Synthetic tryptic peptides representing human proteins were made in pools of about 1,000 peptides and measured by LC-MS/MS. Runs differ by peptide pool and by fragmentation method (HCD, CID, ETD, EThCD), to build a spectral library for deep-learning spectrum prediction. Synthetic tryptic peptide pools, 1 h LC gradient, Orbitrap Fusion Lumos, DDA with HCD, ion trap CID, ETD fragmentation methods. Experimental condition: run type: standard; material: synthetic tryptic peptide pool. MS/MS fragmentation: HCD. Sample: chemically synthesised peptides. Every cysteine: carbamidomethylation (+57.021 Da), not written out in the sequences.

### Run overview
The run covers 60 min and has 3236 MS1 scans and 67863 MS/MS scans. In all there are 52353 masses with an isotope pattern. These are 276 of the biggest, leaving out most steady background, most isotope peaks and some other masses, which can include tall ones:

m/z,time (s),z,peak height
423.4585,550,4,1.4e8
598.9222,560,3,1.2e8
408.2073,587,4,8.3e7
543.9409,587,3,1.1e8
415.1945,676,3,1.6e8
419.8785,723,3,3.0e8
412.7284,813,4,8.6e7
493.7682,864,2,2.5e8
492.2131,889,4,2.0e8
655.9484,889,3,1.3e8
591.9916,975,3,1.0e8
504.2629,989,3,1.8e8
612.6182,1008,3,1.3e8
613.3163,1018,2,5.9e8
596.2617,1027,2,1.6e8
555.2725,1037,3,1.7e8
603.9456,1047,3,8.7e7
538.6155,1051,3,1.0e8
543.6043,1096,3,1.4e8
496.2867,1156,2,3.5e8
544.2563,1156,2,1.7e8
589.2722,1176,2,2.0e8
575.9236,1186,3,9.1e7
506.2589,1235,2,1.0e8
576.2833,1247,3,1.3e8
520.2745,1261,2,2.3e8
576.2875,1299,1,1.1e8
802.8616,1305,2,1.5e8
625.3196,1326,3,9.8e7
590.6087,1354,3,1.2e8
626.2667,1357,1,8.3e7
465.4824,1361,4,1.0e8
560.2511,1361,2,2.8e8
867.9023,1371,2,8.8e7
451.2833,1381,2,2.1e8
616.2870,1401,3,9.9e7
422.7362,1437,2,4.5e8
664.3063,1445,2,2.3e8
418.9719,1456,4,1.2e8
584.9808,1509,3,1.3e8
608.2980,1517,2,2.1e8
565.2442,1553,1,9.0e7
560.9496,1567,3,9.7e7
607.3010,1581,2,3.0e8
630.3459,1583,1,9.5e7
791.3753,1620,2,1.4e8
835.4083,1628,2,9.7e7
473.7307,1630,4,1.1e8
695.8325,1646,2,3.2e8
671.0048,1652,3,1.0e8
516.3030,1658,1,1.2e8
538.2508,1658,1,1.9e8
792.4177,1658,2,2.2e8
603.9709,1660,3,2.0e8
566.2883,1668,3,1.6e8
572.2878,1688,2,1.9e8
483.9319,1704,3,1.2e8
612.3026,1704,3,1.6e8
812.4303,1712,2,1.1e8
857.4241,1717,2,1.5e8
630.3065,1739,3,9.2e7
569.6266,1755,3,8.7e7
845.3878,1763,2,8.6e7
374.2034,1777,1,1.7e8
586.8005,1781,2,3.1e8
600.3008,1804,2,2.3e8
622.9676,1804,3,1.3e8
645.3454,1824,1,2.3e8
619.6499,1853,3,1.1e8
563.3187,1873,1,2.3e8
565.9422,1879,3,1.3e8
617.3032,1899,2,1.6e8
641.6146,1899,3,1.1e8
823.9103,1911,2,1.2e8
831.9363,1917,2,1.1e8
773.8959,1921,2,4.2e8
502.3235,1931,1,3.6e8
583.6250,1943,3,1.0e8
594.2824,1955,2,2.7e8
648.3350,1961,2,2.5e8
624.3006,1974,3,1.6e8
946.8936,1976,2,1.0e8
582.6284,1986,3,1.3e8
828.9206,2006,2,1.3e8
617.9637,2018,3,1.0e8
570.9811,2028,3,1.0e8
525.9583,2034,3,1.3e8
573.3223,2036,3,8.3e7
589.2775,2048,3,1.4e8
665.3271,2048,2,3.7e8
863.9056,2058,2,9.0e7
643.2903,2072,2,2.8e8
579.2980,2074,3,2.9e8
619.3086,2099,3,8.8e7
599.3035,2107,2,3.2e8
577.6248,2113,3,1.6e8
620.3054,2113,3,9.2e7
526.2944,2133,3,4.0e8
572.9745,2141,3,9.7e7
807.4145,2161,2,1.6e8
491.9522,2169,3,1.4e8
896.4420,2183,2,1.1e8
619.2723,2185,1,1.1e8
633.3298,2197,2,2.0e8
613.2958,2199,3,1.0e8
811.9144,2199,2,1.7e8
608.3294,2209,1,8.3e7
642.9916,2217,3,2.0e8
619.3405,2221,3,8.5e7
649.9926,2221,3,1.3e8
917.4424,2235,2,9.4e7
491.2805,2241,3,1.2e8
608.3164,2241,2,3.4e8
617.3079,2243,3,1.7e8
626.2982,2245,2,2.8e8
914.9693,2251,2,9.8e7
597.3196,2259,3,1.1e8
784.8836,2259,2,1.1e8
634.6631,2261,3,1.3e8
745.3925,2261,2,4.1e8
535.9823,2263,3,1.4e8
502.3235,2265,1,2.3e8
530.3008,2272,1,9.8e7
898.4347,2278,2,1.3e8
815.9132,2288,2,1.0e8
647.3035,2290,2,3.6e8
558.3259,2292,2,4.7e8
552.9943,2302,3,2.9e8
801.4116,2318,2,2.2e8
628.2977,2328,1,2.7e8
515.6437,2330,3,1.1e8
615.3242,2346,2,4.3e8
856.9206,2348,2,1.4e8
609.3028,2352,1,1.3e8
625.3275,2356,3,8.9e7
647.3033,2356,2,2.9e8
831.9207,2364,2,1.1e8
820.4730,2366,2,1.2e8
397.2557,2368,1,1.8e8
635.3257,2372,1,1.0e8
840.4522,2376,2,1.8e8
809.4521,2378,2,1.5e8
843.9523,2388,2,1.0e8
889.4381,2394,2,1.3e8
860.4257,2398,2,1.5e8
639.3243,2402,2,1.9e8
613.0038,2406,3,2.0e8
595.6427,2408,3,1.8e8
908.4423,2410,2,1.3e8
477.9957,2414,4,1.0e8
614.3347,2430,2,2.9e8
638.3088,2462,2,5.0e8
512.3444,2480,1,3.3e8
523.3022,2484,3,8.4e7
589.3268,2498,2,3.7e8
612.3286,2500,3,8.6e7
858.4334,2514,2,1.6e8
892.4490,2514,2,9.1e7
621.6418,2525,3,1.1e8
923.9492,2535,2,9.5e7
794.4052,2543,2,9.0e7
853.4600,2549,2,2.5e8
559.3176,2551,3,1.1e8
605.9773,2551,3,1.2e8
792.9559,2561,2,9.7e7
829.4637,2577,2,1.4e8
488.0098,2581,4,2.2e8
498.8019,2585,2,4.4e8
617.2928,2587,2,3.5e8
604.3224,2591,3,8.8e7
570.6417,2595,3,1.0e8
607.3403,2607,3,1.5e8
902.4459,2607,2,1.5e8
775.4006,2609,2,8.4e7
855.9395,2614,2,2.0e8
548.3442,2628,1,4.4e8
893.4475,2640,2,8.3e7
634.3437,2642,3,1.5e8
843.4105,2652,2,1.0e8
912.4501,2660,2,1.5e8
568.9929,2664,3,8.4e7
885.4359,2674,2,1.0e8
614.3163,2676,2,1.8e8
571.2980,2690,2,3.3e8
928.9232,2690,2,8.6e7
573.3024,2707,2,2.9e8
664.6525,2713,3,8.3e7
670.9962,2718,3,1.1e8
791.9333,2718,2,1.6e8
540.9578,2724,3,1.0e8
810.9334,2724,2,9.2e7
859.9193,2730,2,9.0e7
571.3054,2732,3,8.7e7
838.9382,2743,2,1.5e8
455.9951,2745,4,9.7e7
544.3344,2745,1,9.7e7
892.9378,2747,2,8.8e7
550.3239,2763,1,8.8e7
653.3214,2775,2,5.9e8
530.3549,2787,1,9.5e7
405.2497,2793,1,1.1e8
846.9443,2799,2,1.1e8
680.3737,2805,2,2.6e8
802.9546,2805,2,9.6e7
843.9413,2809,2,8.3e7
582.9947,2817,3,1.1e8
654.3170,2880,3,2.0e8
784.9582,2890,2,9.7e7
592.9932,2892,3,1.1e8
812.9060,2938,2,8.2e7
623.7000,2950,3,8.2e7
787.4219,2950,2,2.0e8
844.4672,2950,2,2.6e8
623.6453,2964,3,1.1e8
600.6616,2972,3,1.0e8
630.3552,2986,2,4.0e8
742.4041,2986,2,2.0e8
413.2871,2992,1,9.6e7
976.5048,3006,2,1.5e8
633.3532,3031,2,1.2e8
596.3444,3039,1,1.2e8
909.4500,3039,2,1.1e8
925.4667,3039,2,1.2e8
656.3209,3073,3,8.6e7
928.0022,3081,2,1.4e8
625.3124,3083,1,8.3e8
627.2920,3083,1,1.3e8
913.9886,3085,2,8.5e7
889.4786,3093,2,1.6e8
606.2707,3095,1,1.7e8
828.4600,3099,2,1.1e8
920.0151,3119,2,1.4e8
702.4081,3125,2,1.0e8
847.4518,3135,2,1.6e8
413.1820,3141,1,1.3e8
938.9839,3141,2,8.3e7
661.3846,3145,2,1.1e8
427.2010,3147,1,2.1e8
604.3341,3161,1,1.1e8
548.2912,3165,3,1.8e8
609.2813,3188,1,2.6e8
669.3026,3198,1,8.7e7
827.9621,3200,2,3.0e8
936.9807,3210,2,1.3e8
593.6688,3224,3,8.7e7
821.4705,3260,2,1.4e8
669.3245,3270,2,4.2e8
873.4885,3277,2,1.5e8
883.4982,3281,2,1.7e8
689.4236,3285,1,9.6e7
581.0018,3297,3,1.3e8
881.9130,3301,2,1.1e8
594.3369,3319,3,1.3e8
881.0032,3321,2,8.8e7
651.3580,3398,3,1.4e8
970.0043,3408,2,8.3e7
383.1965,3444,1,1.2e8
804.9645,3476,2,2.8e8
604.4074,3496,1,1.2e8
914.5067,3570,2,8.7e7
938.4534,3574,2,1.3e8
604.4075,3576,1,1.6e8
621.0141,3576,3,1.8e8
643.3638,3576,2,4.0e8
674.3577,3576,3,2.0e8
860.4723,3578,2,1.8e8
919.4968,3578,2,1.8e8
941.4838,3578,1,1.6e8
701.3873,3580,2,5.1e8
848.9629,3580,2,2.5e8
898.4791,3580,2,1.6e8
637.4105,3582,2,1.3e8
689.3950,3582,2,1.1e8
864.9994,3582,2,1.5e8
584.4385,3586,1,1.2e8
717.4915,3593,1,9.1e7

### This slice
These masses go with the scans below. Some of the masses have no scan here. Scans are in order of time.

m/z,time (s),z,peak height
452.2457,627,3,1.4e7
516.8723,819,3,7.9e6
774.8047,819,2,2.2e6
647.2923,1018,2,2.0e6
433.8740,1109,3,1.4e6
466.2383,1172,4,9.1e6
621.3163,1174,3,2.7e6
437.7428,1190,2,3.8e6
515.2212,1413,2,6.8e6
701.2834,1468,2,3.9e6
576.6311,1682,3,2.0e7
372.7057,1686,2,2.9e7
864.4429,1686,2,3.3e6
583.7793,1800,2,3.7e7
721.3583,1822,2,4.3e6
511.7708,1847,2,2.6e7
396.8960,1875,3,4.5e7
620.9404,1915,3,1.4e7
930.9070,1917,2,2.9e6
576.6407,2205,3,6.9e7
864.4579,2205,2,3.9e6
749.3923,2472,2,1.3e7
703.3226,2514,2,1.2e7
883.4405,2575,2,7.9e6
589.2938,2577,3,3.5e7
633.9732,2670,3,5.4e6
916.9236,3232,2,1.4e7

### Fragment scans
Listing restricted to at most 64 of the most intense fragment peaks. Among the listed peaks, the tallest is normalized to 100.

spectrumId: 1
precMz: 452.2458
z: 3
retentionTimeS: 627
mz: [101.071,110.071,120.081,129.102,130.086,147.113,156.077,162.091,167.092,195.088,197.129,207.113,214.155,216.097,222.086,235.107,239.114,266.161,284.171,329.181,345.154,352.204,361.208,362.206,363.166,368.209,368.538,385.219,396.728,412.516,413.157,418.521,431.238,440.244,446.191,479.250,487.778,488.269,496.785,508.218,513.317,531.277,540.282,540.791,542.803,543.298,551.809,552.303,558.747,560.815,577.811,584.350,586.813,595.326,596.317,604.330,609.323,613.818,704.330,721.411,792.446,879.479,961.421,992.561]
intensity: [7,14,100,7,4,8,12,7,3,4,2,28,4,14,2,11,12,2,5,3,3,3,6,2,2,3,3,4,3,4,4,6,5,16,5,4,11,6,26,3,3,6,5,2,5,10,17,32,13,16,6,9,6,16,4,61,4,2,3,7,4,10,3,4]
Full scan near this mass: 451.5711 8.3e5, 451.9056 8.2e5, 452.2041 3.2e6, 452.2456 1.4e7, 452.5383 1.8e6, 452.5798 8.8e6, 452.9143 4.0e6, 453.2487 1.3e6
Top hit: FSQLSAHAKTHK, probability 99%
Interpreted peaks: y1 at 147.11 | y2 at 284.17 | y3 at 385.22 | y4 at 513.32 | y5 at 584.35 | y6 at 721.41 | y6^2 at 361.21 | y7 at 792.45 | y7^2 at 396.73 | y8 at 879.48 | y8^2 at 440.24 | y9 at 992.56 | y9^2 at 496.79 | y10^2 at 560.82 | y11^2 at 604.33 | b2 at 235.11 | b3 at 363.17 | y1-H2O at 129.10 | y1-NH3 at 130.09 | y2-H2O at 266.16 | y6-H2O^2 at 352.20 | y8-H2O^2 at 431.24 | y9-H2O^2 at 487.78 | y9-NH3^2 at 488.27 | y10-H2O^2 at 551.81 | y10-NH3^2 at 552.30 | y11-H2O^2 at 595.33 | b3-H2O at 345.15 | a2 at 207.11 | int(SQ) at 216.10 | int(TH) at 239.11 | int(SQL) at 329.18 | immonium Q at 101.07 | immonium H at 110.07 | immonium F at 120.08

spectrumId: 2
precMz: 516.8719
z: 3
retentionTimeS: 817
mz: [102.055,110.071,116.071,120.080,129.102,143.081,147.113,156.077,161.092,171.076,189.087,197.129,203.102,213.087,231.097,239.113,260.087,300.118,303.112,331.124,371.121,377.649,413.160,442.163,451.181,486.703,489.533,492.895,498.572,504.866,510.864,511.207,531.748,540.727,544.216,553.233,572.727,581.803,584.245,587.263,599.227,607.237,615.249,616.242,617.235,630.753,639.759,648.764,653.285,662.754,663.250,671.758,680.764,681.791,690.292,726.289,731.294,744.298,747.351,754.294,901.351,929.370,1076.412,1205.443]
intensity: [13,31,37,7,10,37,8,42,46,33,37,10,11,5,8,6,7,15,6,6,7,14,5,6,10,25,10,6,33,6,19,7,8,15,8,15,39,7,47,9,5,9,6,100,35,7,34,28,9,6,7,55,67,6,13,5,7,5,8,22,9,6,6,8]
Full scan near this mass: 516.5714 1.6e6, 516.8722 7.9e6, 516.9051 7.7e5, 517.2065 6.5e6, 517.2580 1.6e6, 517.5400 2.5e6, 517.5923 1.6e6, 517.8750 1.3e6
Top hit: STESGDAFHGEQM[Oxidation]H, probability 99%
Interpreted peaks: y1 at 156.08 | y2 at 303.11 | y5 at 617.24 | y6 at 754.29 | y6^2 at 377.65 | y7^2 at 451.18 | y8^2 at 486.70 | y9^2 at 544.22 | y10^2 at 572.73 | y11^2 at 616.24 | y12^2 at 680.76 | y13^2 at 731.29 | b2 at 189.09 | y2-CH4SO at 239.11 | y3-H2O at 413.16 | y5-CH4SO at 553.23 | y5-H2O at 599.23 | y6-CH4SO at 690.29 | y10-CH4SO^2 at 540.73 | y11-CH4SO^2 at 584.25 | y11-H2O^2 at 607.24 | y12-CH4SO^2 at 648.76 | y12-H2O^2 at 671.76 | b2-H2O at 171.08 | b3-H2O at 300.12 | a2 at 161.09 | precursor-H2O^3 at 510.86 | int(TE-CO) at 203.10 | int(TE-H2O) at 213.09 | int(TE) at 231.10 | int(SGD) at 260.09 | int(SGDA) at 331.12 | immonium E at 102.06 | immonium H at 110.07 | immonium F at 120.08 | precursor-H2O^3 isotope at 511.21

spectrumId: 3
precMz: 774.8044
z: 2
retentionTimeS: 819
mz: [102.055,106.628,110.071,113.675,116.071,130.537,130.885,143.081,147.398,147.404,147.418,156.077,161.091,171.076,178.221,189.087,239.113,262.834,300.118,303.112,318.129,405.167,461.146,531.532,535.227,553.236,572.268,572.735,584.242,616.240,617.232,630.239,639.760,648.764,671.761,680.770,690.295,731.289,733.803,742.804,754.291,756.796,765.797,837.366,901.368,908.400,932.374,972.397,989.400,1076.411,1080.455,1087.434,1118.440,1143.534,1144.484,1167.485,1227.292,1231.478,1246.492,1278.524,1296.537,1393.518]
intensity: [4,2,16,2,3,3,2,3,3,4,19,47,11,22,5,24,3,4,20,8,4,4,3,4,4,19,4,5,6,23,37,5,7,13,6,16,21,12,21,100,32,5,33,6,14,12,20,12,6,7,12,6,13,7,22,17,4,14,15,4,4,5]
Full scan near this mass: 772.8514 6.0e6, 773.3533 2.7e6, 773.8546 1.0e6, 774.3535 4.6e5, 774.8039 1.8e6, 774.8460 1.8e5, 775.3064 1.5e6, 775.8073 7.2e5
Same neutral mass as scan 2, at another charge and at about the same time. The peaks in common include scan 2's y1, y2, y5, y6, y10^2, y11^2, y12^2 and y13^2.
Top hit: STESGDAFHGEQM[Oxidation]H, probability 99%
Interpreted peaks: y1 at 156.08 | y2 at 303.11 | y5 at 617.23 | y6 at 754.29 | y7 at 901.37 | y8 at 972.40 | y9 at 1087.43 | y10^2 at 572.74 | y11 at 1231.48 | y11^2 at 616.24 | y12^2 at 680.77 | y13^2 at 731.29 | b2 at 189.09 | b3 at 318.13 | b4 at 405.17 | b9 at 932.37 | b10 at 989.40 | b11 at 1118.44 | b12 at 1246.49 | b13 at 1393.52 | y2-CH4SO at 239.11 | y5-CH4SO at 553.24 | y6-CH4SO at 690.30 | y7-CH4SO at 837.37 | y8-CH4SO at 908.40 | y10-CH4SO at 1080.46 | y11-CH4SO at 1167.49 | y11-CH4SO^2 at 584.24 | y12-CH4SO at 1296.54 | y12-CH4SO^2 at 648.76 | y12-H2O^2 at 671.76 | b2-H2O at 171.08 | b3-H2O at 300.12 | b7-H2O at 630.24 | a2 at 161.09 | precursor-CH4SO^2 at 742.80 | precursor-H2O^2 at 765.80 | immonium E at 102.06 | immonium H at 110.07

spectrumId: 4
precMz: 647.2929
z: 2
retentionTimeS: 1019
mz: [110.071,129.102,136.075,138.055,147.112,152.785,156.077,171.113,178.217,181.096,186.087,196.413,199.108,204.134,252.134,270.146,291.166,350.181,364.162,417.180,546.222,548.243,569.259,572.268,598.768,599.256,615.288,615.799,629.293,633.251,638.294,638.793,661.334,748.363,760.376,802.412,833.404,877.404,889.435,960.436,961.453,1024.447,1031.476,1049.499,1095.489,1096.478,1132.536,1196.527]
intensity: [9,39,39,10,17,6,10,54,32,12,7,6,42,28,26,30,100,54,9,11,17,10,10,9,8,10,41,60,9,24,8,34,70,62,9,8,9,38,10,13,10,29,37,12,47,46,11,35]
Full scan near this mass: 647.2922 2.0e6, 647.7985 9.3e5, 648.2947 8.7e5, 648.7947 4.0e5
Top hit: PTAM[Oxidation]ESPCISGK, probability 99%
Interpreted peaks: y1 at 147.11 | y2 at 204.13 | y3 at 291.17 | y6 at 661.33 | y7 at 748.36 | y8 at 877.40 | y9 at 1024.45 | y10 at 1095.49 | y10^2 at 548.24 | y11 at 1196.53 | y11^2 at 598.77 | b2 at 199.11 | b3 at 270.15 | b4 at 417.18 | b5 at 546.22 | b6 at 633.25 | y1-H2O at 129.10 | y9-CH4SO at 960.44 | y10-CH4SO at 1031.48 | y11-CH4SO at 1132.54 | b2-H2O at 181.10 | b3-H2O at 252.13 | b6-CH4SO at 569.26 | a2 at 171.11 | precursor-CH4SO^2 at 615.29 | precursor-H2O^2 at 638.29 | precursor-CH4SO^2 isotope at 615.80 | y9-CH4SO isotope at 961.45 | y10 isotope at 1096.48

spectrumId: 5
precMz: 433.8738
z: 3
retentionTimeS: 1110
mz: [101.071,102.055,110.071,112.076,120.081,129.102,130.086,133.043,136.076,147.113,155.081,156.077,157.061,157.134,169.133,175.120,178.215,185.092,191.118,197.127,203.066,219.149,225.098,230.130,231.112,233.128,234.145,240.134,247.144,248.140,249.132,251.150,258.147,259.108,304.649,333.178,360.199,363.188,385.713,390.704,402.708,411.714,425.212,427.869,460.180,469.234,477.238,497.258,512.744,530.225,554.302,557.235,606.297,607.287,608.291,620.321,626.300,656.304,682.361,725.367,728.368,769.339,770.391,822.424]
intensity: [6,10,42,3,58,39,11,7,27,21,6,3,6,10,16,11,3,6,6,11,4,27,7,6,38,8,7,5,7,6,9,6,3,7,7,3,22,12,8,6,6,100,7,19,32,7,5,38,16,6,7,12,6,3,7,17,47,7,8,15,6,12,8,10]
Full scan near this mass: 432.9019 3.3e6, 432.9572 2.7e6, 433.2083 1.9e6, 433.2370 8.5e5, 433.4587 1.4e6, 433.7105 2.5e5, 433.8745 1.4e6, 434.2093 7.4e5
Top hit: QFSDPVEHGQR, probability 99%
Interpreted peaks: y1 at 175.12 | y3 at 360.20 | y4 at 497.26 | y4^2 at 249.13 | y5 at 626.30 | y6 at 725.37 | y6^2 at 363.19 | y7 at 822.42 | y7^2 at 411.71 | y9^2 at 512.74 | y5-H2O at 608.29 | y5-H2O^2 at 304.65 | y7-H2O^2 at 402.71 | b2-NH3 at 259.11 | b4-H2O at 460.18 | b5-H2O at 557.24 | b6-H2O at 656.30 | a1 at 101.07 | a2 at 248.14 | precursor-H2O^3 at 427.87 | int(PV-CO) at 169.13 | int(PV) at 197.13 | int(SD) at 203.07 | immonium E at 102.06 | immonium H at 110.07 | immonium F at 120.08

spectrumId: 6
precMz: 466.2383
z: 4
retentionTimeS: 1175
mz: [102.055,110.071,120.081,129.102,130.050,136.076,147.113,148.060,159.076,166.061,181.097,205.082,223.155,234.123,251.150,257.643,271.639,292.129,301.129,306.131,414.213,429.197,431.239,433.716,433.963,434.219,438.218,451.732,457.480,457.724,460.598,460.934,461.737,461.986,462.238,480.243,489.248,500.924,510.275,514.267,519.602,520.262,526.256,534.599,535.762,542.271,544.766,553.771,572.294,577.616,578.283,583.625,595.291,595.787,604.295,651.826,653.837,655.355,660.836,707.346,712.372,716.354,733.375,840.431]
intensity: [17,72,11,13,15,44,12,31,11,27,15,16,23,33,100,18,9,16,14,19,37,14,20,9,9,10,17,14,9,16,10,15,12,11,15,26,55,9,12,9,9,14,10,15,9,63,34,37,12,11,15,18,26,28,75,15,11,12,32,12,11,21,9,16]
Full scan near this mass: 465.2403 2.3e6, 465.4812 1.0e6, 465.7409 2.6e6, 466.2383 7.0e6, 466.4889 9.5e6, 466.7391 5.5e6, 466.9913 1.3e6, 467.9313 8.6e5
Top hit: LHYQLTEHQRIHTGE, probability 99%
Interpreted peaks: y1 at 148.06 | y2 at 205.08 | y3 at 306.13 | y6 at 712.37 | y7 at 840.43 | y8^2 at 489.25 | y9^2 at 553.77 | y10^2 at 604.30 | y11^2 at 660.84 | y14^3 at 583.63 | b2 at 251.15 | b3 at 414.21 | b4 at 542.27 | b4^2 at 271.64 | b5 at 655.36 | b10^2 at 653.84 | b12^3 at 519.60 | b14^3 at 572.29 | y1-H2O at 130.05 | y8-H2O^2 at 480.24 | y9-H2O^2 at 544.77 | y10-H2O^2 at 595.29 | y11-H2O^2 at 651.83 | y12-NH3^2 at 716.35 | b7-H2O^2 at 434.22 | a2 at 223.16 | precursor-H2O^4 at 461.74 | precursor-NH3^4 at 461.99 | int(TG) at 159.08 | int(YQ) at 292.13 | int(HY) at 301.13 | immonium E at 102.06 | immonium H at 110.07 | immonium Y at 136.08 | precursor-NH3^4 isotope at 462.24 | y10-H2O^2 isotope at 595.79

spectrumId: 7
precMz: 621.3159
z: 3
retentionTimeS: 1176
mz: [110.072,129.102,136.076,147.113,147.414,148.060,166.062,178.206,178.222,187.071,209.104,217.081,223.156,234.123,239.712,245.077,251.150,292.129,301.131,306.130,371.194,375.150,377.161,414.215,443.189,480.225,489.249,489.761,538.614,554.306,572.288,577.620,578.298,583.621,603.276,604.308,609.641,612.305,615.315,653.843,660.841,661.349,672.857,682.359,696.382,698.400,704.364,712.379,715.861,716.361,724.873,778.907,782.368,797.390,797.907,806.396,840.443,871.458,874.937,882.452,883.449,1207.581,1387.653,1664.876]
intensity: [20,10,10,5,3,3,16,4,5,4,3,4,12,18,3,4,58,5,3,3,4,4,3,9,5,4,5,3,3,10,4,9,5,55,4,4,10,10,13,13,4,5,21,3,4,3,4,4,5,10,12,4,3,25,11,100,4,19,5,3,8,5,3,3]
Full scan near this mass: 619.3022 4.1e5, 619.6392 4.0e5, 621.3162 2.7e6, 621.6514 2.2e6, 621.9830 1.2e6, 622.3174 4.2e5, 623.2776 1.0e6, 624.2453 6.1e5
The same neutral mass as scan 6, at another charge and at about the same time. Shared peaks include scan 6's y1, y3, y6, y7, y8^2, y10^2, y11^2 and y14^3.
Top hit: LHYQLTEHQRIHTGE, probability 99%
Interpreted peaks: y1 at 148.06 | y3 at 306.13 | y4 at 443.19 | y6 at 712.38 | y7 at 840.44 | y8^2 at 489.25 | y10 at 1207.58 | y10^2 at 604.31 | y11^2 at 660.84 | y12^2 at 724.87 | y13^2 at 806.40 | y14^2 at 874.94 | y14^3 at 583.62 | b2 at 251.15 | b3 at 414.22 | b10^2 at 653.84 | b12^2 at 778.91 | y2-H2O at 187.07 | y12-H2O^2 at 715.86 | y12-NH3^2 at 716.36 | y13-H2O^2 at 797.39 | y13-NH3^2 at 797.91 | a2 at 223.16 | precursor-H2O^3 at 615.32 | int(YQ) at 292.13 | int(HY) at 301.13 | immonium H at 110.07 | immonium Y at 136.08 | y11^2 isotope at 661.35

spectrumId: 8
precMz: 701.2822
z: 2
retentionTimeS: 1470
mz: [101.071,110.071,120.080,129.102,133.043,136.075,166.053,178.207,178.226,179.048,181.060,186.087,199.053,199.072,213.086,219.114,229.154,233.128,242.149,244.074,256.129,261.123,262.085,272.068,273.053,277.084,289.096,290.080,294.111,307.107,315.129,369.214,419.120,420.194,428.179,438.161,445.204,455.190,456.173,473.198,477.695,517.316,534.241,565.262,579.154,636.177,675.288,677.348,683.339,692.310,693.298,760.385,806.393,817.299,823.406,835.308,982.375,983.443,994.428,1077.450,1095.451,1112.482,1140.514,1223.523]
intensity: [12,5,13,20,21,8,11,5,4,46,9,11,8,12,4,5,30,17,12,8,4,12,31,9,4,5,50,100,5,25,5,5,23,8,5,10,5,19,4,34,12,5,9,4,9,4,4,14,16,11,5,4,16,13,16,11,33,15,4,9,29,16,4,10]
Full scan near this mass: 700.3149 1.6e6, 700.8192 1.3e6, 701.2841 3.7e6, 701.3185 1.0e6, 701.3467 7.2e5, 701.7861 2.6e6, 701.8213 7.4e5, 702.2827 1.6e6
Top hit: CEECGKAFIQC, probability 99%
Interpreted peaks: y1 at 179.05 | y2 at 307.11 | y3 at 420.19 | y7 at 823.41 | y8 at 983.44 | y9 at 1112.48 | b2 at 290.08 | b3 at 419.12 | b4 at 579.15 | b5 at 636.18 | b7 at 835.31 | b8 at 982.38 | b9 at 1095.45 | b10 at 1223.52 | y2-H2O at 289.10 | y7-NH3 at 806.39 | b2-H2O at 272.07 | b7-H2O at 817.30 | b9-H2O at 1077.45 | a1 at 133.04 | a2 at 262.09 | int(AF) at 219.11 | int(IQ) at 242.15 | immonium Q at 101.07 | immonium F at 120.08

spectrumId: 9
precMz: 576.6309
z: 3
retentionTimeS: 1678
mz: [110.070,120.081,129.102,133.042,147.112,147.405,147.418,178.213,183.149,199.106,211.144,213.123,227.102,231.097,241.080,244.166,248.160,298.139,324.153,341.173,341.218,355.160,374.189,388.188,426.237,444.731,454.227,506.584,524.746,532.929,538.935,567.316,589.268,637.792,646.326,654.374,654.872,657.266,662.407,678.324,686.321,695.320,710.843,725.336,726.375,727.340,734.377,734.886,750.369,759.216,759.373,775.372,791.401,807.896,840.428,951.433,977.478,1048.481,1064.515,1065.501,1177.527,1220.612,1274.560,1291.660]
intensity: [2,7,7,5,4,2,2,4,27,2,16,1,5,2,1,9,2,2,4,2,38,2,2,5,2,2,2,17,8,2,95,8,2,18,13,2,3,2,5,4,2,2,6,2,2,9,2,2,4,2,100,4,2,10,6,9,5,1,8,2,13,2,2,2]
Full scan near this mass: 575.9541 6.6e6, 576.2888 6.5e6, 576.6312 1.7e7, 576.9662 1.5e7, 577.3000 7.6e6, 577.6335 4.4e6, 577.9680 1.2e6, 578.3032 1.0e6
Top hit: LPPEAGVSHLCPEPPK, probability 99%
Interpreted peaks: y1 at 147.11 | y2 at 244.17 | y3 at 341.22 | y5 at 567.32 | y6 at 727.34 | y7 at 840.43 | y8 at 977.48 | y9 at 1064.52 | y11 at 1220.61 | y12 at 1291.66 | y12^2 at 646.33 | y13^2 at 710.84 | y14^2 at 759.37 | y14^3 at 506.58 | y15^2 at 807.90 | y15^3 at 538.94 | b2 at 211.14 | b9^2 at 444.73 | b15^2 at 791.40 | y1-H2O at 129.10 | y14-H2O^2 at 750.37 | a2 at 183.15 | int(PE-CO) at 199.11 | int(PE) at 227.10 | int(PEA) at 298.14 | int(PPE) at 324.15 | int(PEAG) at 355.16 | int(PEAGV) at 454.23 | immonium H at 110.07 | immonium C(cam) at 133.04 | y9 isotope at 1065.50

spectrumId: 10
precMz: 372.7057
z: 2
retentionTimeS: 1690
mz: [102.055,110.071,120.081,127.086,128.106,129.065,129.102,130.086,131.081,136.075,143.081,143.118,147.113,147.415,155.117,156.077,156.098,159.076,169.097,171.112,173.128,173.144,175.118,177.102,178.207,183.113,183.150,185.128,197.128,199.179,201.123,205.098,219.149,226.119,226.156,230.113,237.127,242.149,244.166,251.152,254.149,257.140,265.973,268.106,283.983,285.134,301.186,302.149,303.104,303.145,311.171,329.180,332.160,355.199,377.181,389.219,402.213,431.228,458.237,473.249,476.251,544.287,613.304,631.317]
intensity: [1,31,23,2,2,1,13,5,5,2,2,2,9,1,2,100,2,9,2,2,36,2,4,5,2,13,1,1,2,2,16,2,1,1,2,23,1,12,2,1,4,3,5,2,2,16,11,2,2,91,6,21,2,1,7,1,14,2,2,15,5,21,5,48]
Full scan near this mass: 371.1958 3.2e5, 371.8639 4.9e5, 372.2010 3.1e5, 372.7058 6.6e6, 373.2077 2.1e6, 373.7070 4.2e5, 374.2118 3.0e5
Top hit: ISAAVFH, probability 99%
Interpreted peaks: y1 at 156.08 | y2 at 303.15 | y3 at 402.21 | y4 at 473.25 | y4^2 at 237.13 | y5 at 544.29 | y6 at 631.32 | b2 at 201.12 | y2-H2O at 285.13 | y6-H2O at 613.30 | b2-H2O at 183.11 | b3-H2O at 254.15 | a2 at 173.13 | a3 at 244.17 | int(SA-CO) at 131.08 | int(AA) at 143.08 | int(AV-CO) at 143.12 | int(SA) at 159.08 | int(AV) at 171.11 | int(SAA) at 230.11 | int(AAV) at 242.15 | int(SAAV) at 329.18 | int(AAVF) at 389.22 | immonium H at 110.07 | immonium F at 120.08

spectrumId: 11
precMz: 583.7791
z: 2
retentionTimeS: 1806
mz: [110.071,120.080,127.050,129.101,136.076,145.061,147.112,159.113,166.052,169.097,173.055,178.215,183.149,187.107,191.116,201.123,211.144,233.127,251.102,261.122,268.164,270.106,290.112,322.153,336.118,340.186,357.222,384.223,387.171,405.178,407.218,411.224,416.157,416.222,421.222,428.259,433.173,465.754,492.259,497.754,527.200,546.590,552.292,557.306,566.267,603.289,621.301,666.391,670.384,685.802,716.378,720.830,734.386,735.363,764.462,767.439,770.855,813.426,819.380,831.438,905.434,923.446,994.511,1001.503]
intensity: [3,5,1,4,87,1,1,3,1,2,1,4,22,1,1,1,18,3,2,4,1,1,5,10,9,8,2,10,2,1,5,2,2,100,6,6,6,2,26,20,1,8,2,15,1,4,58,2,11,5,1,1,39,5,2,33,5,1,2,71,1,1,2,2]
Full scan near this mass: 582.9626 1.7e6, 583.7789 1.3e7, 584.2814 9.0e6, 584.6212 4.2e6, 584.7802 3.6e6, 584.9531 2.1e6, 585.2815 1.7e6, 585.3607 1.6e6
Top hit: GDYPLEAVRM[Oxidation], probability 99%
Interpreted peaks: y1 at 166.05 | y2 at 322.15 | y3 at 421.22 | y4 at 492.26 | y5 at 621.30 | y6 at 734.39 | y7 at 831.44 | y7^2 at 416.22 | y8^2 at 497.75 | b2 at 173.06 | b3 at 336.12 | b4 at 433.17 | b9 at 1001.50 | y3-CH4SO at 357.22 | y4-CH4SO at 428.26 | y5-CH4SO at 557.31 | y5-H2O at 603.29 | y6-CH4SO at 670.38 | y6-H2O at 716.38 | y7-CH4SO at 767.44 | y7-H2O at 813.43 | y7-CH4SO^2 at 384.22 | y7-H2O^2 at 407.22 | y8-CH4SO^2 at 465.75 | a2 at 145.06 | a4 at 405.18 | int(PL-CO) at 183.15 | int(PL) at 211.14 | int(YP-CO) at 233.13 | int(YP) at 261.12 | int(PLE) at 340.19 | int(PLEA) at 411.22 | int(PLEAVR) at 666.39 | immonium Y at 136.08

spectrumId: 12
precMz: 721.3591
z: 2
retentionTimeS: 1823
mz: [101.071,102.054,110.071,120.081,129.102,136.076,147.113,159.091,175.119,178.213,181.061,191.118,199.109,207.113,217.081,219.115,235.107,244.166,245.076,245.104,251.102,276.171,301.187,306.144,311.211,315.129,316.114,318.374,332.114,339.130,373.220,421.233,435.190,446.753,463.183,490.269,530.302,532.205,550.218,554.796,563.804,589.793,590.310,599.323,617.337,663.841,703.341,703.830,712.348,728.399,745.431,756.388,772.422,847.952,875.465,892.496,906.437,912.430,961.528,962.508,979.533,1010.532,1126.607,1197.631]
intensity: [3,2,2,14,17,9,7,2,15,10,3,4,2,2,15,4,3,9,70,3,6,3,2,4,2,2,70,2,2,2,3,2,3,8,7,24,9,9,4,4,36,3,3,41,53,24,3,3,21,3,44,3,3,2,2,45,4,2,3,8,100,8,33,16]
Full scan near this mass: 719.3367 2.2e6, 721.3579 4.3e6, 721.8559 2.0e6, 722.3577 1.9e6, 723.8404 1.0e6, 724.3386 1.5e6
Top hit: DEAFSFKSNLQR, probability 99%
Interpreted peaks: y1 at 175.12 | y4 at 530.30 | y5 at 617.34 | y6 at 745.43 | y6^2 at 373.22 | y7 at 892.50 | y7^2 at 446.75 | y8 at 979.53 | y8^2 at 490.27 | y9 at 1126.61 | y9^2 at 563.80 | y10 at 1197.63 | y10^2 at 599.32 | y11^2 at 663.84 | b2 at 245.08 | b3 at 316.11 | b4 at 463.18 | b5 at 550.22 | y6-NH3 at 728.40 | y7-NH3 at 875.47 | y8-H2O at 961.53 | y8-NH3 at 962.51 | y9-H2O^2 at 554.80 | y10-H2O^2 at 590.31 | b5-H2O at 532.21 | a2 at 217.08 | a4 at 435.19 | precursor-H2O^2 at 712.35 | int(AF-CO) at 191.12 | int(FS-CO) at 207.11 | int(AF) at 219.12 | int(FS) at 235.11 | int(FK) at 276.17 | int(AFS) at 306.14 | immonium Q at 101.07 | immonium E at 102.05 | immonium F at 120.08

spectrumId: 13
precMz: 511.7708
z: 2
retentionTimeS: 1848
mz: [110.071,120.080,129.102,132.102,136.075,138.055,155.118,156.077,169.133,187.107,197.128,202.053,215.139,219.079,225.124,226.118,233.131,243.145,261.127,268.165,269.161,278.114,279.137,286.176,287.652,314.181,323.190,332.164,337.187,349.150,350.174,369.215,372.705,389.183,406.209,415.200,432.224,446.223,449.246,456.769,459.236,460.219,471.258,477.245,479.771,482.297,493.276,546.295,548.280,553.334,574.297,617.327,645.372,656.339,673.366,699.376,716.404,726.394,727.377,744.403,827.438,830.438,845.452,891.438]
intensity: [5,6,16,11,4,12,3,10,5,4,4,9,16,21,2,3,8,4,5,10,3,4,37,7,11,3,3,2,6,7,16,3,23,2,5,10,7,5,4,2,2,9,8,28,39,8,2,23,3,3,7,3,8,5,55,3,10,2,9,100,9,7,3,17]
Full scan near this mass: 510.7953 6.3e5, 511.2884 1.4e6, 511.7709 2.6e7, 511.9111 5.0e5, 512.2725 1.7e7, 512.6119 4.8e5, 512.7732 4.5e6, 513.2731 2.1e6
Top hit: KNYAPVAM[Oxidation]L, probability 99%
Interpreted peaks: y1 at 132.10 | y2 at 279.14 | y3 at 350.17 | y4 at 449.25 | y5 at 546.30 | y6 at 617.33 | b2 at 243.15 | b3 at 406.21 | b4 at 477.25 | b5 at 574.30 | b5^2 at 287.65 | b6 at 673.37 | b6^2 at 337.19 | b7 at 744.40 | b7^2 at 372.71 | b8 at 891.44 | b8^2 at 446.22 | y2-CH4SO at 215.14 | y2-H2O at 261.13 | y3-CH4SO at 286.18 | y3-H2O at 332.16 | y5-CH4SO at 482.30 | y6-CH4SO at 553.33 | y8-CH4SO at 830.44 | b2-NH3 at 226.12 | b3-NH3 at 389.18 | b4-H2O at 459.24 | b4-NH3 at 460.22 | b6-NH3 at 656.34 | b7-H2O at 726.39 | b7-NH3 at 727.38 | b8-CH4SO at 827.44 | a6 at 645.37 | a7 at 716.40 | precursor-CH4SO^2 at 479.77 | int(PV-CO) at 169.13 | int(PV) at 197.13 | int(AM[Oxidation]) at 219.08 | int(APV) at 268.17 | int(NY) at 278.11 | int(NYA) at 349.15 | int(PVAM[Oxidation]) at 415.20 | immonium Y at 136.08

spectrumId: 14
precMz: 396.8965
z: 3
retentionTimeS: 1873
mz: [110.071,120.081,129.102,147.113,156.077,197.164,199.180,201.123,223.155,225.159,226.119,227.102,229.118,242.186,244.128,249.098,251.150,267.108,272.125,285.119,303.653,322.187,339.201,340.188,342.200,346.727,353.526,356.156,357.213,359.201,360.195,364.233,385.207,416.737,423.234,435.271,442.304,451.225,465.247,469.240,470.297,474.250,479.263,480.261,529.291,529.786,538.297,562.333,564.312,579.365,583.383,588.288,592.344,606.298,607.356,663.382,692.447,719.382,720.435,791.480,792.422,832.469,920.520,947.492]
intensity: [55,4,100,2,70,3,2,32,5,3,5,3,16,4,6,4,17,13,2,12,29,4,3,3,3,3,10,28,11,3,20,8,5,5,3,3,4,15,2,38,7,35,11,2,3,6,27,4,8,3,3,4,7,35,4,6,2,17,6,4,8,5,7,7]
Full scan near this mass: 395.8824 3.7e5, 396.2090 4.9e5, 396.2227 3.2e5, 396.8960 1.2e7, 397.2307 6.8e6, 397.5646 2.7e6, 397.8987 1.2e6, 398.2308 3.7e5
Top hit: LKDILHLAEH, probability 99%
Interpreted peaks: y1 at 156.08 | y2 at 285.12 | y3 at 356.16 | y4 at 469.24 | y5 at 606.30 | y5^2 at 303.65 | y6 at 719.38 | y6^2 at 360.20 | y7 at 832.47 | y7^2 at 416.74 | y8 at 947.49 | y8^2 at 474.25 | y9^2 at 538.30 | y9^3 at 359.20 | b2 at 242.19 | b3 at 357.21 | b4 at 470.30 | b5 at 583.38 | b6 at 720.44 | y2-H2O at 267.11 | y4-H2O at 451.23 | y4-H2O^2 at 226.12 | y5-H2O at 588.29 | y8-H2O^2 at 465.25 | y9-H2O^2 at 529.29 | y9-NH3^2 at 529.79 | b2-NH3 at 225.16 | b3-H2O at 339.20 | b3-NH3 at 340.19 | a4 at 442.30 | a6 at 692.45 | int(DI-CO) at 201.12 | int(LH-CO) at 223.16 | int(DI) at 229.12 | int(KD) at 244.13 | int(LH) at 251.15 | int(HLA) at 322.19 | int(DIL) at 342.20 | int(ILH) at 364.23 | int(LHLA) at 435.27 | int(DILH) at 479.26 | immonium H at 110.07 | int(DILH) isotope at 480.26

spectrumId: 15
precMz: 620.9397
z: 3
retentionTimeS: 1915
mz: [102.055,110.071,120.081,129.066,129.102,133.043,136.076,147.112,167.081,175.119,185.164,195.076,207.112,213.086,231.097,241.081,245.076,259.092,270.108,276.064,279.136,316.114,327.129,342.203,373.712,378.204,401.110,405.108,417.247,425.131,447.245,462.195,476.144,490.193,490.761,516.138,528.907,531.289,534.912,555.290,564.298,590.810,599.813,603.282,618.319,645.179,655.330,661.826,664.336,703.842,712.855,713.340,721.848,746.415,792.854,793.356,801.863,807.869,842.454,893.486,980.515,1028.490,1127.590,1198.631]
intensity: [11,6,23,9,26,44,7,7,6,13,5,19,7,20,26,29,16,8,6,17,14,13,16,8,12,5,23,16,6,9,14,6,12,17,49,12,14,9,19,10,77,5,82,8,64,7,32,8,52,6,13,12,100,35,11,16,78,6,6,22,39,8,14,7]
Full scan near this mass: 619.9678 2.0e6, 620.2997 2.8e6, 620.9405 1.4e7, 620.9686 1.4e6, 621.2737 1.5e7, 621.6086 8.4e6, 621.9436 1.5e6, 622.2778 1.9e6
Top hit: EECDEAFSFKSNLER, probability 99%
Interpreted peaks: y1 at 175.12 | y3 at 417.25 | y4 at 531.29 | y5 at 618.32 | y6 at 746.42 | y6^2 at 373.71 | y7 at 893.49 | y7^2 at 447.25 | y8 at 980.52 | y8^2 at 490.76 | y9 at 1127.59 | y9^2 at 564.30 | y10 at 1198.63 | y10^2 at 599.81 | y11^2 at 664.34 | y12^2 at 721.85 | y13^2 at 801.86 | y13^3 at 534.91 | b2 at 259.09 | y9-H2O^2 at 555.29 | y10-H2O^2 at 590.81 | y11-H2O^2 at 655.33 | y12-NH3^2 at 713.34 | y13-H2O^2 at 792.85 | y13-NH3^2 at 793.36 | b2-H2O at 241.08 | b3-H2O at 401.11 | b4-H2O at 516.14 | b5-H2O at 645.18 | a1 at 102.06 | a2 at 231.10 | int(DE) at 245.08 | int(CD) at 276.06 | int(DEA) at 316.11 | int(ECD) at 405.11 | int(CDEA) at 476.14 | immonium F at 120.08 | immonium C(cam) at 133.04

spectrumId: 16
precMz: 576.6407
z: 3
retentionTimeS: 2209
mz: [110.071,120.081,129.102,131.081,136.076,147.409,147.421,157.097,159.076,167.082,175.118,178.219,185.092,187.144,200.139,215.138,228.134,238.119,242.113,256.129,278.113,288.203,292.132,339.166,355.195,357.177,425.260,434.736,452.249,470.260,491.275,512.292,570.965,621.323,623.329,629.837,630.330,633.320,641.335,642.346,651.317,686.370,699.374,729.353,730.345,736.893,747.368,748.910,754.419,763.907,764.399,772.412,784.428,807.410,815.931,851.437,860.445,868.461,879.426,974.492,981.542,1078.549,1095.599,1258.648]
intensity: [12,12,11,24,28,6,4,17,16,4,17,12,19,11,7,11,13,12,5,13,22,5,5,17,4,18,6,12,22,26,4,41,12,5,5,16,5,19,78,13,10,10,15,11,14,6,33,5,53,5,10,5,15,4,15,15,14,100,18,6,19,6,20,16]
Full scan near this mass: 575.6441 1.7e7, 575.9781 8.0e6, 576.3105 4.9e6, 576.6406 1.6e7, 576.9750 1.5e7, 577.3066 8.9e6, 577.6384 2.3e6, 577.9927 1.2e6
Top hit: PSATIYNINIESHLR, probability 99%
Interpreted peaks: y1 at 175.12 | y2 at 288.20 | y3 at 425.26 | y4 at 512.29 | y5 at 641.34 | y6 at 754.42 | y7 at 868.46 | y7^2 at 434.74 | y8 at 981.54 | y8^2 at 491.28 | y9 at 1095.60 | y10 at 1258.65 | y10^2 at 629.84 | y11^2 at 686.37 | y12^2 at 736.89 | y13^2 at 772.41 | y14^2 at 815.93 | b2 at 185.09 | b3 at 256.13 | b4 at 357.18 | b5 at 470.26 | b6 at 633.32 | b7 at 747.37 | b8 at 860.45 | b9 at 974.49 | y5-H2O at 623.33 | y7-NH3 at 851.44 | y9-NH3 at 1078.55 | y10-NH3^2 at 621.32 | y13-NH3^2 at 763.91 | y14-NH3^2 at 807.41 | b2-H2O at 167.08 | b3-H2O at 238.12 | b4-H2O at 339.17 | b5-H2O at 452.25 | b7-H2O at 729.35 | b7-NH3 at 730.35 | a2 at 157.10 | a3 at 228.13 | precursor-NH3^3 at 570.97 | int(SA-CO) at 131.08 | int(SA) at 159.08 | int(TI-CO) at 187.14 | int(TI) at 215.14 | int(YN) at 278.11 | immonium H at 110.07 | immonium Y at 136.08 | y10^2 isotope at 630.33 | y5 isotope at 642.35

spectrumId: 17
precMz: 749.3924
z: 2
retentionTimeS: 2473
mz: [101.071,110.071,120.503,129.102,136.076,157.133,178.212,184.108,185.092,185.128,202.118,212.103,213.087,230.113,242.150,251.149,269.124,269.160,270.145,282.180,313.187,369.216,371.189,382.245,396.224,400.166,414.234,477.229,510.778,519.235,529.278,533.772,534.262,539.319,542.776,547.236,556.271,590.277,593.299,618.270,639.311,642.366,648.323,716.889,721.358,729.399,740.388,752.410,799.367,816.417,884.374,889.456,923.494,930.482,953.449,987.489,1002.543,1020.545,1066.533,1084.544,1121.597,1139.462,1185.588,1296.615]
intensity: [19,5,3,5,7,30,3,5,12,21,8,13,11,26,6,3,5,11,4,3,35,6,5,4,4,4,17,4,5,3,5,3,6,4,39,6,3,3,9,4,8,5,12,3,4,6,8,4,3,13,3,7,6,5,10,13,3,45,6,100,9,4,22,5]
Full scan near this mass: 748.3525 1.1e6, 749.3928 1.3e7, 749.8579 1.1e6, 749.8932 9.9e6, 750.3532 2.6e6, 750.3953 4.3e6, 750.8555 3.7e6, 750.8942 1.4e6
Top hit: AIQTPGNSSLM[Oxidation]LHL, probability 99%
Interpreted peaks: y2 at 269.16 | y3 at 382.25 | y4 at 529.28 | y5 at 642.37 | y6 at 729.40 | y9 at 987.49 | y10 at 1084.54 | y10^2 at 542.78 | y11 at 1185.59 | y11^2 at 593.30 | b2 at 185.13 | b3 at 313.19 | b4 at 414.23 | y2-H2O at 251.15 | y9-CH4SO at 923.49 | y10-CH4SO at 1020.55 | y10-H2O at 1066.53 | y10-CH4SO^2 at 510.78 | y10-H2O^2 at 533.77 | y10-NH3^2 at 534.26 | y11-CH4SO at 1121.60 | y12-NH3 at 1296.62 | y12-H2O^2 at 648.32 | b4-H2O at 396.22 | a2 at 157.13 | precursor-H2O^2 at 740.39 | int(QT-CO) at 202.12 | int(QT-H2O) at 212.10 | int(QT) at 230.11 | int(IQ) at 242.15 | int(PGN) at 269.12 | int(PGNSSL) at 556.27 | immonium Q at 101.07 | immonium H at 110.07

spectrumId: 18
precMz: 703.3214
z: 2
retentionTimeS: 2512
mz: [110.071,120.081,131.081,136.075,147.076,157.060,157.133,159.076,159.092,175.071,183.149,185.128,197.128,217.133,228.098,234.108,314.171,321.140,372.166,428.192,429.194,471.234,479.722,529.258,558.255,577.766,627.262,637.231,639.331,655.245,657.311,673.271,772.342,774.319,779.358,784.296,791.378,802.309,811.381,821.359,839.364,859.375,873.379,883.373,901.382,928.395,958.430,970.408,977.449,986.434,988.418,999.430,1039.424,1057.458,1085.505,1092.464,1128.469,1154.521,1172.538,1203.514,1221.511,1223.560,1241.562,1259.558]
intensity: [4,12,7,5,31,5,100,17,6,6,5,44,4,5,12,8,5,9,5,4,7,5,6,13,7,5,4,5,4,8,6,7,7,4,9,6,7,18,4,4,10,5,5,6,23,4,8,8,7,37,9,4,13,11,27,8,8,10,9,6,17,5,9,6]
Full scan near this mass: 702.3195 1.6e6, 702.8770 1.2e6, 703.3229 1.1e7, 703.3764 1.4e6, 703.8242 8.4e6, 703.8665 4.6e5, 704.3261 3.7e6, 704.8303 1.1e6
Top hit: AIEDWSHFVSSAG, probability 99%
Interpreted peaks: y2 at 147.08 | y3 at 234.11 | y4 at 321.14 | y8 at 791.38 | y9 at 977.45 | y10 at 1092.46 | y11 at 1221.51 | b2 at 185.13 | b3 at 314.17 | b4 at 429.19 | b7 at 839.36 | b8 at 986.43 | b9 at 1085.51 | b10 at 1172.54 | b11 at 1259.56 | y11-H2O at 1203.51 | b7-H2O at 821.36 | b10-H2O at 1154.52 | b10-H2O^2 at 577.77 | b11-H2O at 1241.56 | a2 at 157.13 | a7 at 811.38 | a8 at 958.43 | int(SA-CO) at 131.08 | int(SS-H2O) at 157.06 | int(SA) at 159.08 | int(SS) at 175.07 | int(SHF) at 372.17 | int(SHFV) at 471.23 | immonium H at 110.07 | immonium F at 120.08 | immonium W at 159.09

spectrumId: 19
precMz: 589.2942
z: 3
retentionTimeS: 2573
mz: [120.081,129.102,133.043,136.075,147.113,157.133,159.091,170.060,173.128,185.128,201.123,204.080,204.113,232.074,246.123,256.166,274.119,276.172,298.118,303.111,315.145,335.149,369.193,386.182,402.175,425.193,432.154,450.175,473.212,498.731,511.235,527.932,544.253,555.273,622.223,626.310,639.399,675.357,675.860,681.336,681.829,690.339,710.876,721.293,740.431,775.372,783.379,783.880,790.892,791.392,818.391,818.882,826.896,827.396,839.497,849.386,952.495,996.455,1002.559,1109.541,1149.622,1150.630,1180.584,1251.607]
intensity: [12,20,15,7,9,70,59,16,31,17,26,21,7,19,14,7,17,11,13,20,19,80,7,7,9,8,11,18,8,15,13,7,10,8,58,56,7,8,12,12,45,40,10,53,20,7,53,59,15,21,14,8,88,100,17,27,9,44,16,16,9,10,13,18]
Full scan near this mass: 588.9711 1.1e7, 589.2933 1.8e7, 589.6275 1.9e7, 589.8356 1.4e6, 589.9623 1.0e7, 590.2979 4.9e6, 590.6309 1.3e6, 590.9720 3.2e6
Top hit: ISWQAAIFKVGDDCR, probability 99%
Interpreted peaks: y2 at 335.15 | y3 at 450.18 | y5 at 622.22 | y6 at 721.29 | y7 at 849.39 | y7^2 at 425.19 | y8 at 996.46 | y8^2 at 498.73 | y9 at 1109.54 | y9^2 at 555.27 | y10 at 1180.58 | y11 at 1251.61 | y11^2 at 626.31 | y12^2 at 690.34 | y13^2 at 783.38 | y14^2 at 826.90 | b2 at 201.12 | y12-H2O^2 at 681.34 | y12-NH3^2 at 681.83 | b3-H2O at 369.19 | a2 at 173.13 | int(AI-CO) at 157.13 | int(AI) at 185.13 | int(SW-CO) at 246.12 | int(AAI) at 256.17 | int(SW) at 274.12 | int(FK) at 276.17 | int(WQ) at 315.15 | int(WQA) at 386.18 | int(SWQ) at 402.18 | int(SWQA) at 473.21 | immonium F at 120.08 | immonium C(cam) at 133.04 | immonium W at 159.09 | y13^2 isotope at 783.88 | y14^2 isotope at 827.40

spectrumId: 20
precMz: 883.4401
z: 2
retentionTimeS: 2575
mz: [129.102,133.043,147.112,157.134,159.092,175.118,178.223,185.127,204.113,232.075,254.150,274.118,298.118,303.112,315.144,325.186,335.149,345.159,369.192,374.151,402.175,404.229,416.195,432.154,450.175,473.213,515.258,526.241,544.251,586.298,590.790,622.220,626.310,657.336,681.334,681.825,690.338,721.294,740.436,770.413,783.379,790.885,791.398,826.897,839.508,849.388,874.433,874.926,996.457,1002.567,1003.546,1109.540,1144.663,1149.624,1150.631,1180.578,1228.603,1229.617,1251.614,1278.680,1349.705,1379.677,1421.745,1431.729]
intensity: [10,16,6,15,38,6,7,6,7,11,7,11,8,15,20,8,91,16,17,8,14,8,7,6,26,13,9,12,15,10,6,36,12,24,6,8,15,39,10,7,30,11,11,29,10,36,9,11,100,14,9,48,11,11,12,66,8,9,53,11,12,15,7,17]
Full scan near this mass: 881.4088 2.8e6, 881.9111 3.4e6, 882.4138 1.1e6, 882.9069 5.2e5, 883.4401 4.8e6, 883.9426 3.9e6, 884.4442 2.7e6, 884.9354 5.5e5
The same neutral mass as scan 19, in a different charge state and at about the same time. Recurring here: scan 19's y8, y9, y10, y11, y11^2, y12^2, y13^2 and y14^2.
Top hit: ISWQAAIFKVGDDCR, probability 99%
Interpreted peaks: y1 at 175.12 | y2 at 335.15 | y3 at 450.18 | y5 at 622.22 | y6 at 721.29 | y7 at 849.39 | y8 at 996.46 | y9 at 1109.54 | y10 at 1180.58 | y10^2 at 590.79 | y11 at 1251.61 | y11^2 at 626.31 | y12 at 1379.68 | y12^2 at 690.34 | y13^2 at 783.38 | y14^2 at 826.90 | b4 at 515.26 | b5 at 586.30 | b6 at 657.34 | b7 at 770.41 | b10 at 1144.66 | b13 at 1431.73 | y7-H2O^2 at 416.20 | y12-H2O^2 at 681.33 | y12-NH3^2 at 681.83 | b3-H2O at 369.19 | precursor-H2O^2 at 874.43 | precursor-NH3^2 at 874.93 | int(AI-CO) at 157.13 | int(AI) at 185.13 | int(SW) at 274.12 | int(WQ) at 315.14 | int(SWQ) at 402.18 | int(SWQA) at 473.21 | immonium C(cam) at 133.04 | immonium W at 159.09

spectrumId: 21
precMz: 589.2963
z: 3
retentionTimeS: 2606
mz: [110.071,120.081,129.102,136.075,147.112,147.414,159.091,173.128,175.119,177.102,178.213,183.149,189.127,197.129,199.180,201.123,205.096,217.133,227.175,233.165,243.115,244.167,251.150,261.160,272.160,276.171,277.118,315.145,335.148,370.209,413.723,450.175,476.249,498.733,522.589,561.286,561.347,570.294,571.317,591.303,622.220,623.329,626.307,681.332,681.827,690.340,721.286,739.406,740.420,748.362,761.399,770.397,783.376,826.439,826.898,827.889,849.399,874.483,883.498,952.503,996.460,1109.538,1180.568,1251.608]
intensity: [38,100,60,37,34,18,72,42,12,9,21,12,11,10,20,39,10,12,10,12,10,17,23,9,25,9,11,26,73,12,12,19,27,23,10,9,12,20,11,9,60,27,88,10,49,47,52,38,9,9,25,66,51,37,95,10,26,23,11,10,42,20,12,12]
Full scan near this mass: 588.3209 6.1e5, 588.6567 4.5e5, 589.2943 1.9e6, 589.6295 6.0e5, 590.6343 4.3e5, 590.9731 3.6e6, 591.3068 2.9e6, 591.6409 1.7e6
The same neutral mass as scan 20, at another charge. Recurring here: that scan's y8, y9, y10, y11, y11^2, y12^2, y13^2 and y14^2.
Top hit: ISWQAAIFKVGDDCR, probability 99%
Interpreted peaks: y1 at 175.12 | y2 at 335.15 | y3 at 450.18 | y5 at 622.22 | y6 at 721.29 | y7 at 849.40 | y8 at 996.46 | y8^2 at 498.73 | y9 at 1109.54 | y10 at 1180.57 | y11 at 1251.61 | y11^2 at 626.31 | y12^2 at 690.34 | y13^2 at 783.38 | y13^3 at 522.59 | y14^2 at 826.90 | b2 at 201.12 | y12-H2O^2 at 681.33 | y12-NH3^2 at 681.83 | a2 at 173.13 | int(IF-CO) at 233.17 | int(IF) at 261.16 | int(FK) at 276.17 | int(WQ) at 315.15 | immonium F at 120.08 | immonium W at 159.09

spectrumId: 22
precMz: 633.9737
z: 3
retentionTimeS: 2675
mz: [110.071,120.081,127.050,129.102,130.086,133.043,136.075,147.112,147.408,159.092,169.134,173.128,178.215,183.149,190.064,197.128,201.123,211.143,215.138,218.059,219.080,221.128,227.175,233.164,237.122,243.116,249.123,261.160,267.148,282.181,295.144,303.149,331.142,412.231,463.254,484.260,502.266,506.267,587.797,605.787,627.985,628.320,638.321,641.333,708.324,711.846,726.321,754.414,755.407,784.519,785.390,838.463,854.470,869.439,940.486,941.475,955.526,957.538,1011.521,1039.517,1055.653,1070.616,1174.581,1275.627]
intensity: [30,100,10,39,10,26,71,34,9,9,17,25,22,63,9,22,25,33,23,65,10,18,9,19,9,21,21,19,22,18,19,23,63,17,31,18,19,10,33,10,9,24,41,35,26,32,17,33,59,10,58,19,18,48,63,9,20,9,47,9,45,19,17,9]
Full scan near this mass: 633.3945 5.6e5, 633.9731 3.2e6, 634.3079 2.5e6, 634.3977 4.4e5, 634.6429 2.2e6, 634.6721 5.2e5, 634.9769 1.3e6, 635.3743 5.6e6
Top hit: CGIFFTYAADLTQHQK, probability 99%
Interpreted peaks: y1 at 147.11 | y3 at 412.23 | y5 at 641.33 | y6 at 754.41 | y7 at 869.44 | y8 at 940.49 | y9 at 1011.52 | y9^2 at 506.27 | y10 at 1174.58 | y10^2 at 587.80 | y11 at 1275.63 | y11^2 at 638.32 | y12^2 at 711.85 | y13^2 at 785.39 | b2 at 218.06 | b3 at 331.14 | b6 at 726.32 | y1-H2O at 129.10 | y1-NH3 at 130.09 | b6-H2O at 708.32 | a1 at 133.04 | a2 at 190.06 | a3 at 303.15 | precursor-H2O^3 at 627.99 | int(LT-H2O) at 197.13 | int(LT) at 215.14 | int(FT-CO) at 221.13 | int(IF-CO) at 233.16 | int(FT) at 249.12 | int(IF) at 261.16 | int(FF-CO) at 267.15 | int(FF) at 295.14 | immonium H at 110.07 | immonium F at 120.08 | immonium Y at 136.08 | y8 isotope at 941.48

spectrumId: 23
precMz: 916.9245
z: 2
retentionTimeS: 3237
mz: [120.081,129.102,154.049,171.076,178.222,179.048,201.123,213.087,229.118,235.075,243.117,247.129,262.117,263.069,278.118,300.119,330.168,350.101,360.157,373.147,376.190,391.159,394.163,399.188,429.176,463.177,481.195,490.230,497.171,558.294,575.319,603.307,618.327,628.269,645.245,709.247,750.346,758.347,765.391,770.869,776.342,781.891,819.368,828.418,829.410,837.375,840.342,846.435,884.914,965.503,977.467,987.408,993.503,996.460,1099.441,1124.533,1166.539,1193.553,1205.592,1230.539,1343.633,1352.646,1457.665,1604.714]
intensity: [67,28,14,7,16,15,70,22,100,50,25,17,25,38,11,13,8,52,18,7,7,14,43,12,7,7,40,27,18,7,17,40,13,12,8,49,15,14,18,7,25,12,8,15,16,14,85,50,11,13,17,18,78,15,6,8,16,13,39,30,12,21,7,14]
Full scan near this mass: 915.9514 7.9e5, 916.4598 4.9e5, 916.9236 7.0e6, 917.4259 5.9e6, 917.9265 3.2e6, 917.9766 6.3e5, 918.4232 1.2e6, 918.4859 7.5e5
Top hit: VEFNLKDFPDFSM[Oxidation]DL, probability 99%
Interpreted peaks: y2 at 247.13 | y3 at 394.16 | y4 at 481.20 | y5 at 628.27 | y7 at 840.34 | y8 at 987.41 | y10 at 1230.54 | y11 at 1343.63 | y12 at 1457.67 | y13 at 1604.71 | b2 at 229.12 | b3 at 376.19 | b4 at 490.23 | b5 at 603.31 | b7 at 846.44 | b8 at 993.50 | b10 at 1205.59 | b11 at 1352.65 | y3-CH4SO at 330.17 | y4-H2O at 463.18 | y7-CH4SO at 776.34 | y10-CH4SO at 1166.54 | b7-H2O at 828.42 | b7-NH3 at 829.41 | a2 at 201.12 | a5 at 575.32 | a8 at 965.50 | precursor-CH4SO^2 at 884.91 | int(PD) at 213.09 | int(SM[Oxidation]) at 235.08 | int(FN) at 262.12 | int(M[Oxidation]D) at 263.07 | int(SM[Oxidation]D) at 350.10 | int(DFP) at 360.16 | int(EFN-H2O) at 373.15 | int(EFN) at 391.16 | int(DFSM[Oxidation]) at 497.17 | int(PDFSM[Oxidation]D) at 709.25 | immonium F at 120.08

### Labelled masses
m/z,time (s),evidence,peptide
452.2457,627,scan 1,FSQLSAHAKTHK
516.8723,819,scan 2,STESGDAFHGEQM[Oxidation]H
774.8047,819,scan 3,STESGDAFHGEQM[Oxidation]H
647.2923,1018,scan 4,PTAM[Oxidation]ESPCISGK
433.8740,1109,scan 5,QFSDPVEHGQR
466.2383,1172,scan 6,LHYQLTEHQRIHTGE
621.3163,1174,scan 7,LHYQLTEHQRIHTGE
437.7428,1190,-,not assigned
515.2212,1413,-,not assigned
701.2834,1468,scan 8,CEECGKAFIQC
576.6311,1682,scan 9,LPPEAGVSHLCPEPPK
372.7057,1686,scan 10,ISAAVFH
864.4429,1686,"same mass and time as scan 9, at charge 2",LPPEAGVSHLCPEPPK
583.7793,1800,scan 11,GDYPLEAVRM[Oxidation]
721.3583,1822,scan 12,DEAFSFKSNLQR
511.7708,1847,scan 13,KNYAPVAM[Oxidation]L
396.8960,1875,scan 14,LKDILHLAEH
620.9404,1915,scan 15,EECDEAFSFKSNLER
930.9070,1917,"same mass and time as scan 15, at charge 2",EECDEAFSFKSNLER
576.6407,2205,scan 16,PSATIYNINIESHLR
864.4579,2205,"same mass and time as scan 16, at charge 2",PSATIYNINIESHLR
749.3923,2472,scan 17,AIQTPGNSSLM[Oxidation]LHL
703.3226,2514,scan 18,AIEDWSHFVSSAG
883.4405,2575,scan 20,ISWQAAIFKVGDDCR
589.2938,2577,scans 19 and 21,ISWQAAIFKVGDDCR
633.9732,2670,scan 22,CGIFFTYAADLTQHQK
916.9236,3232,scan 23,VEFNLKDFPDFSM[Oxidation]DL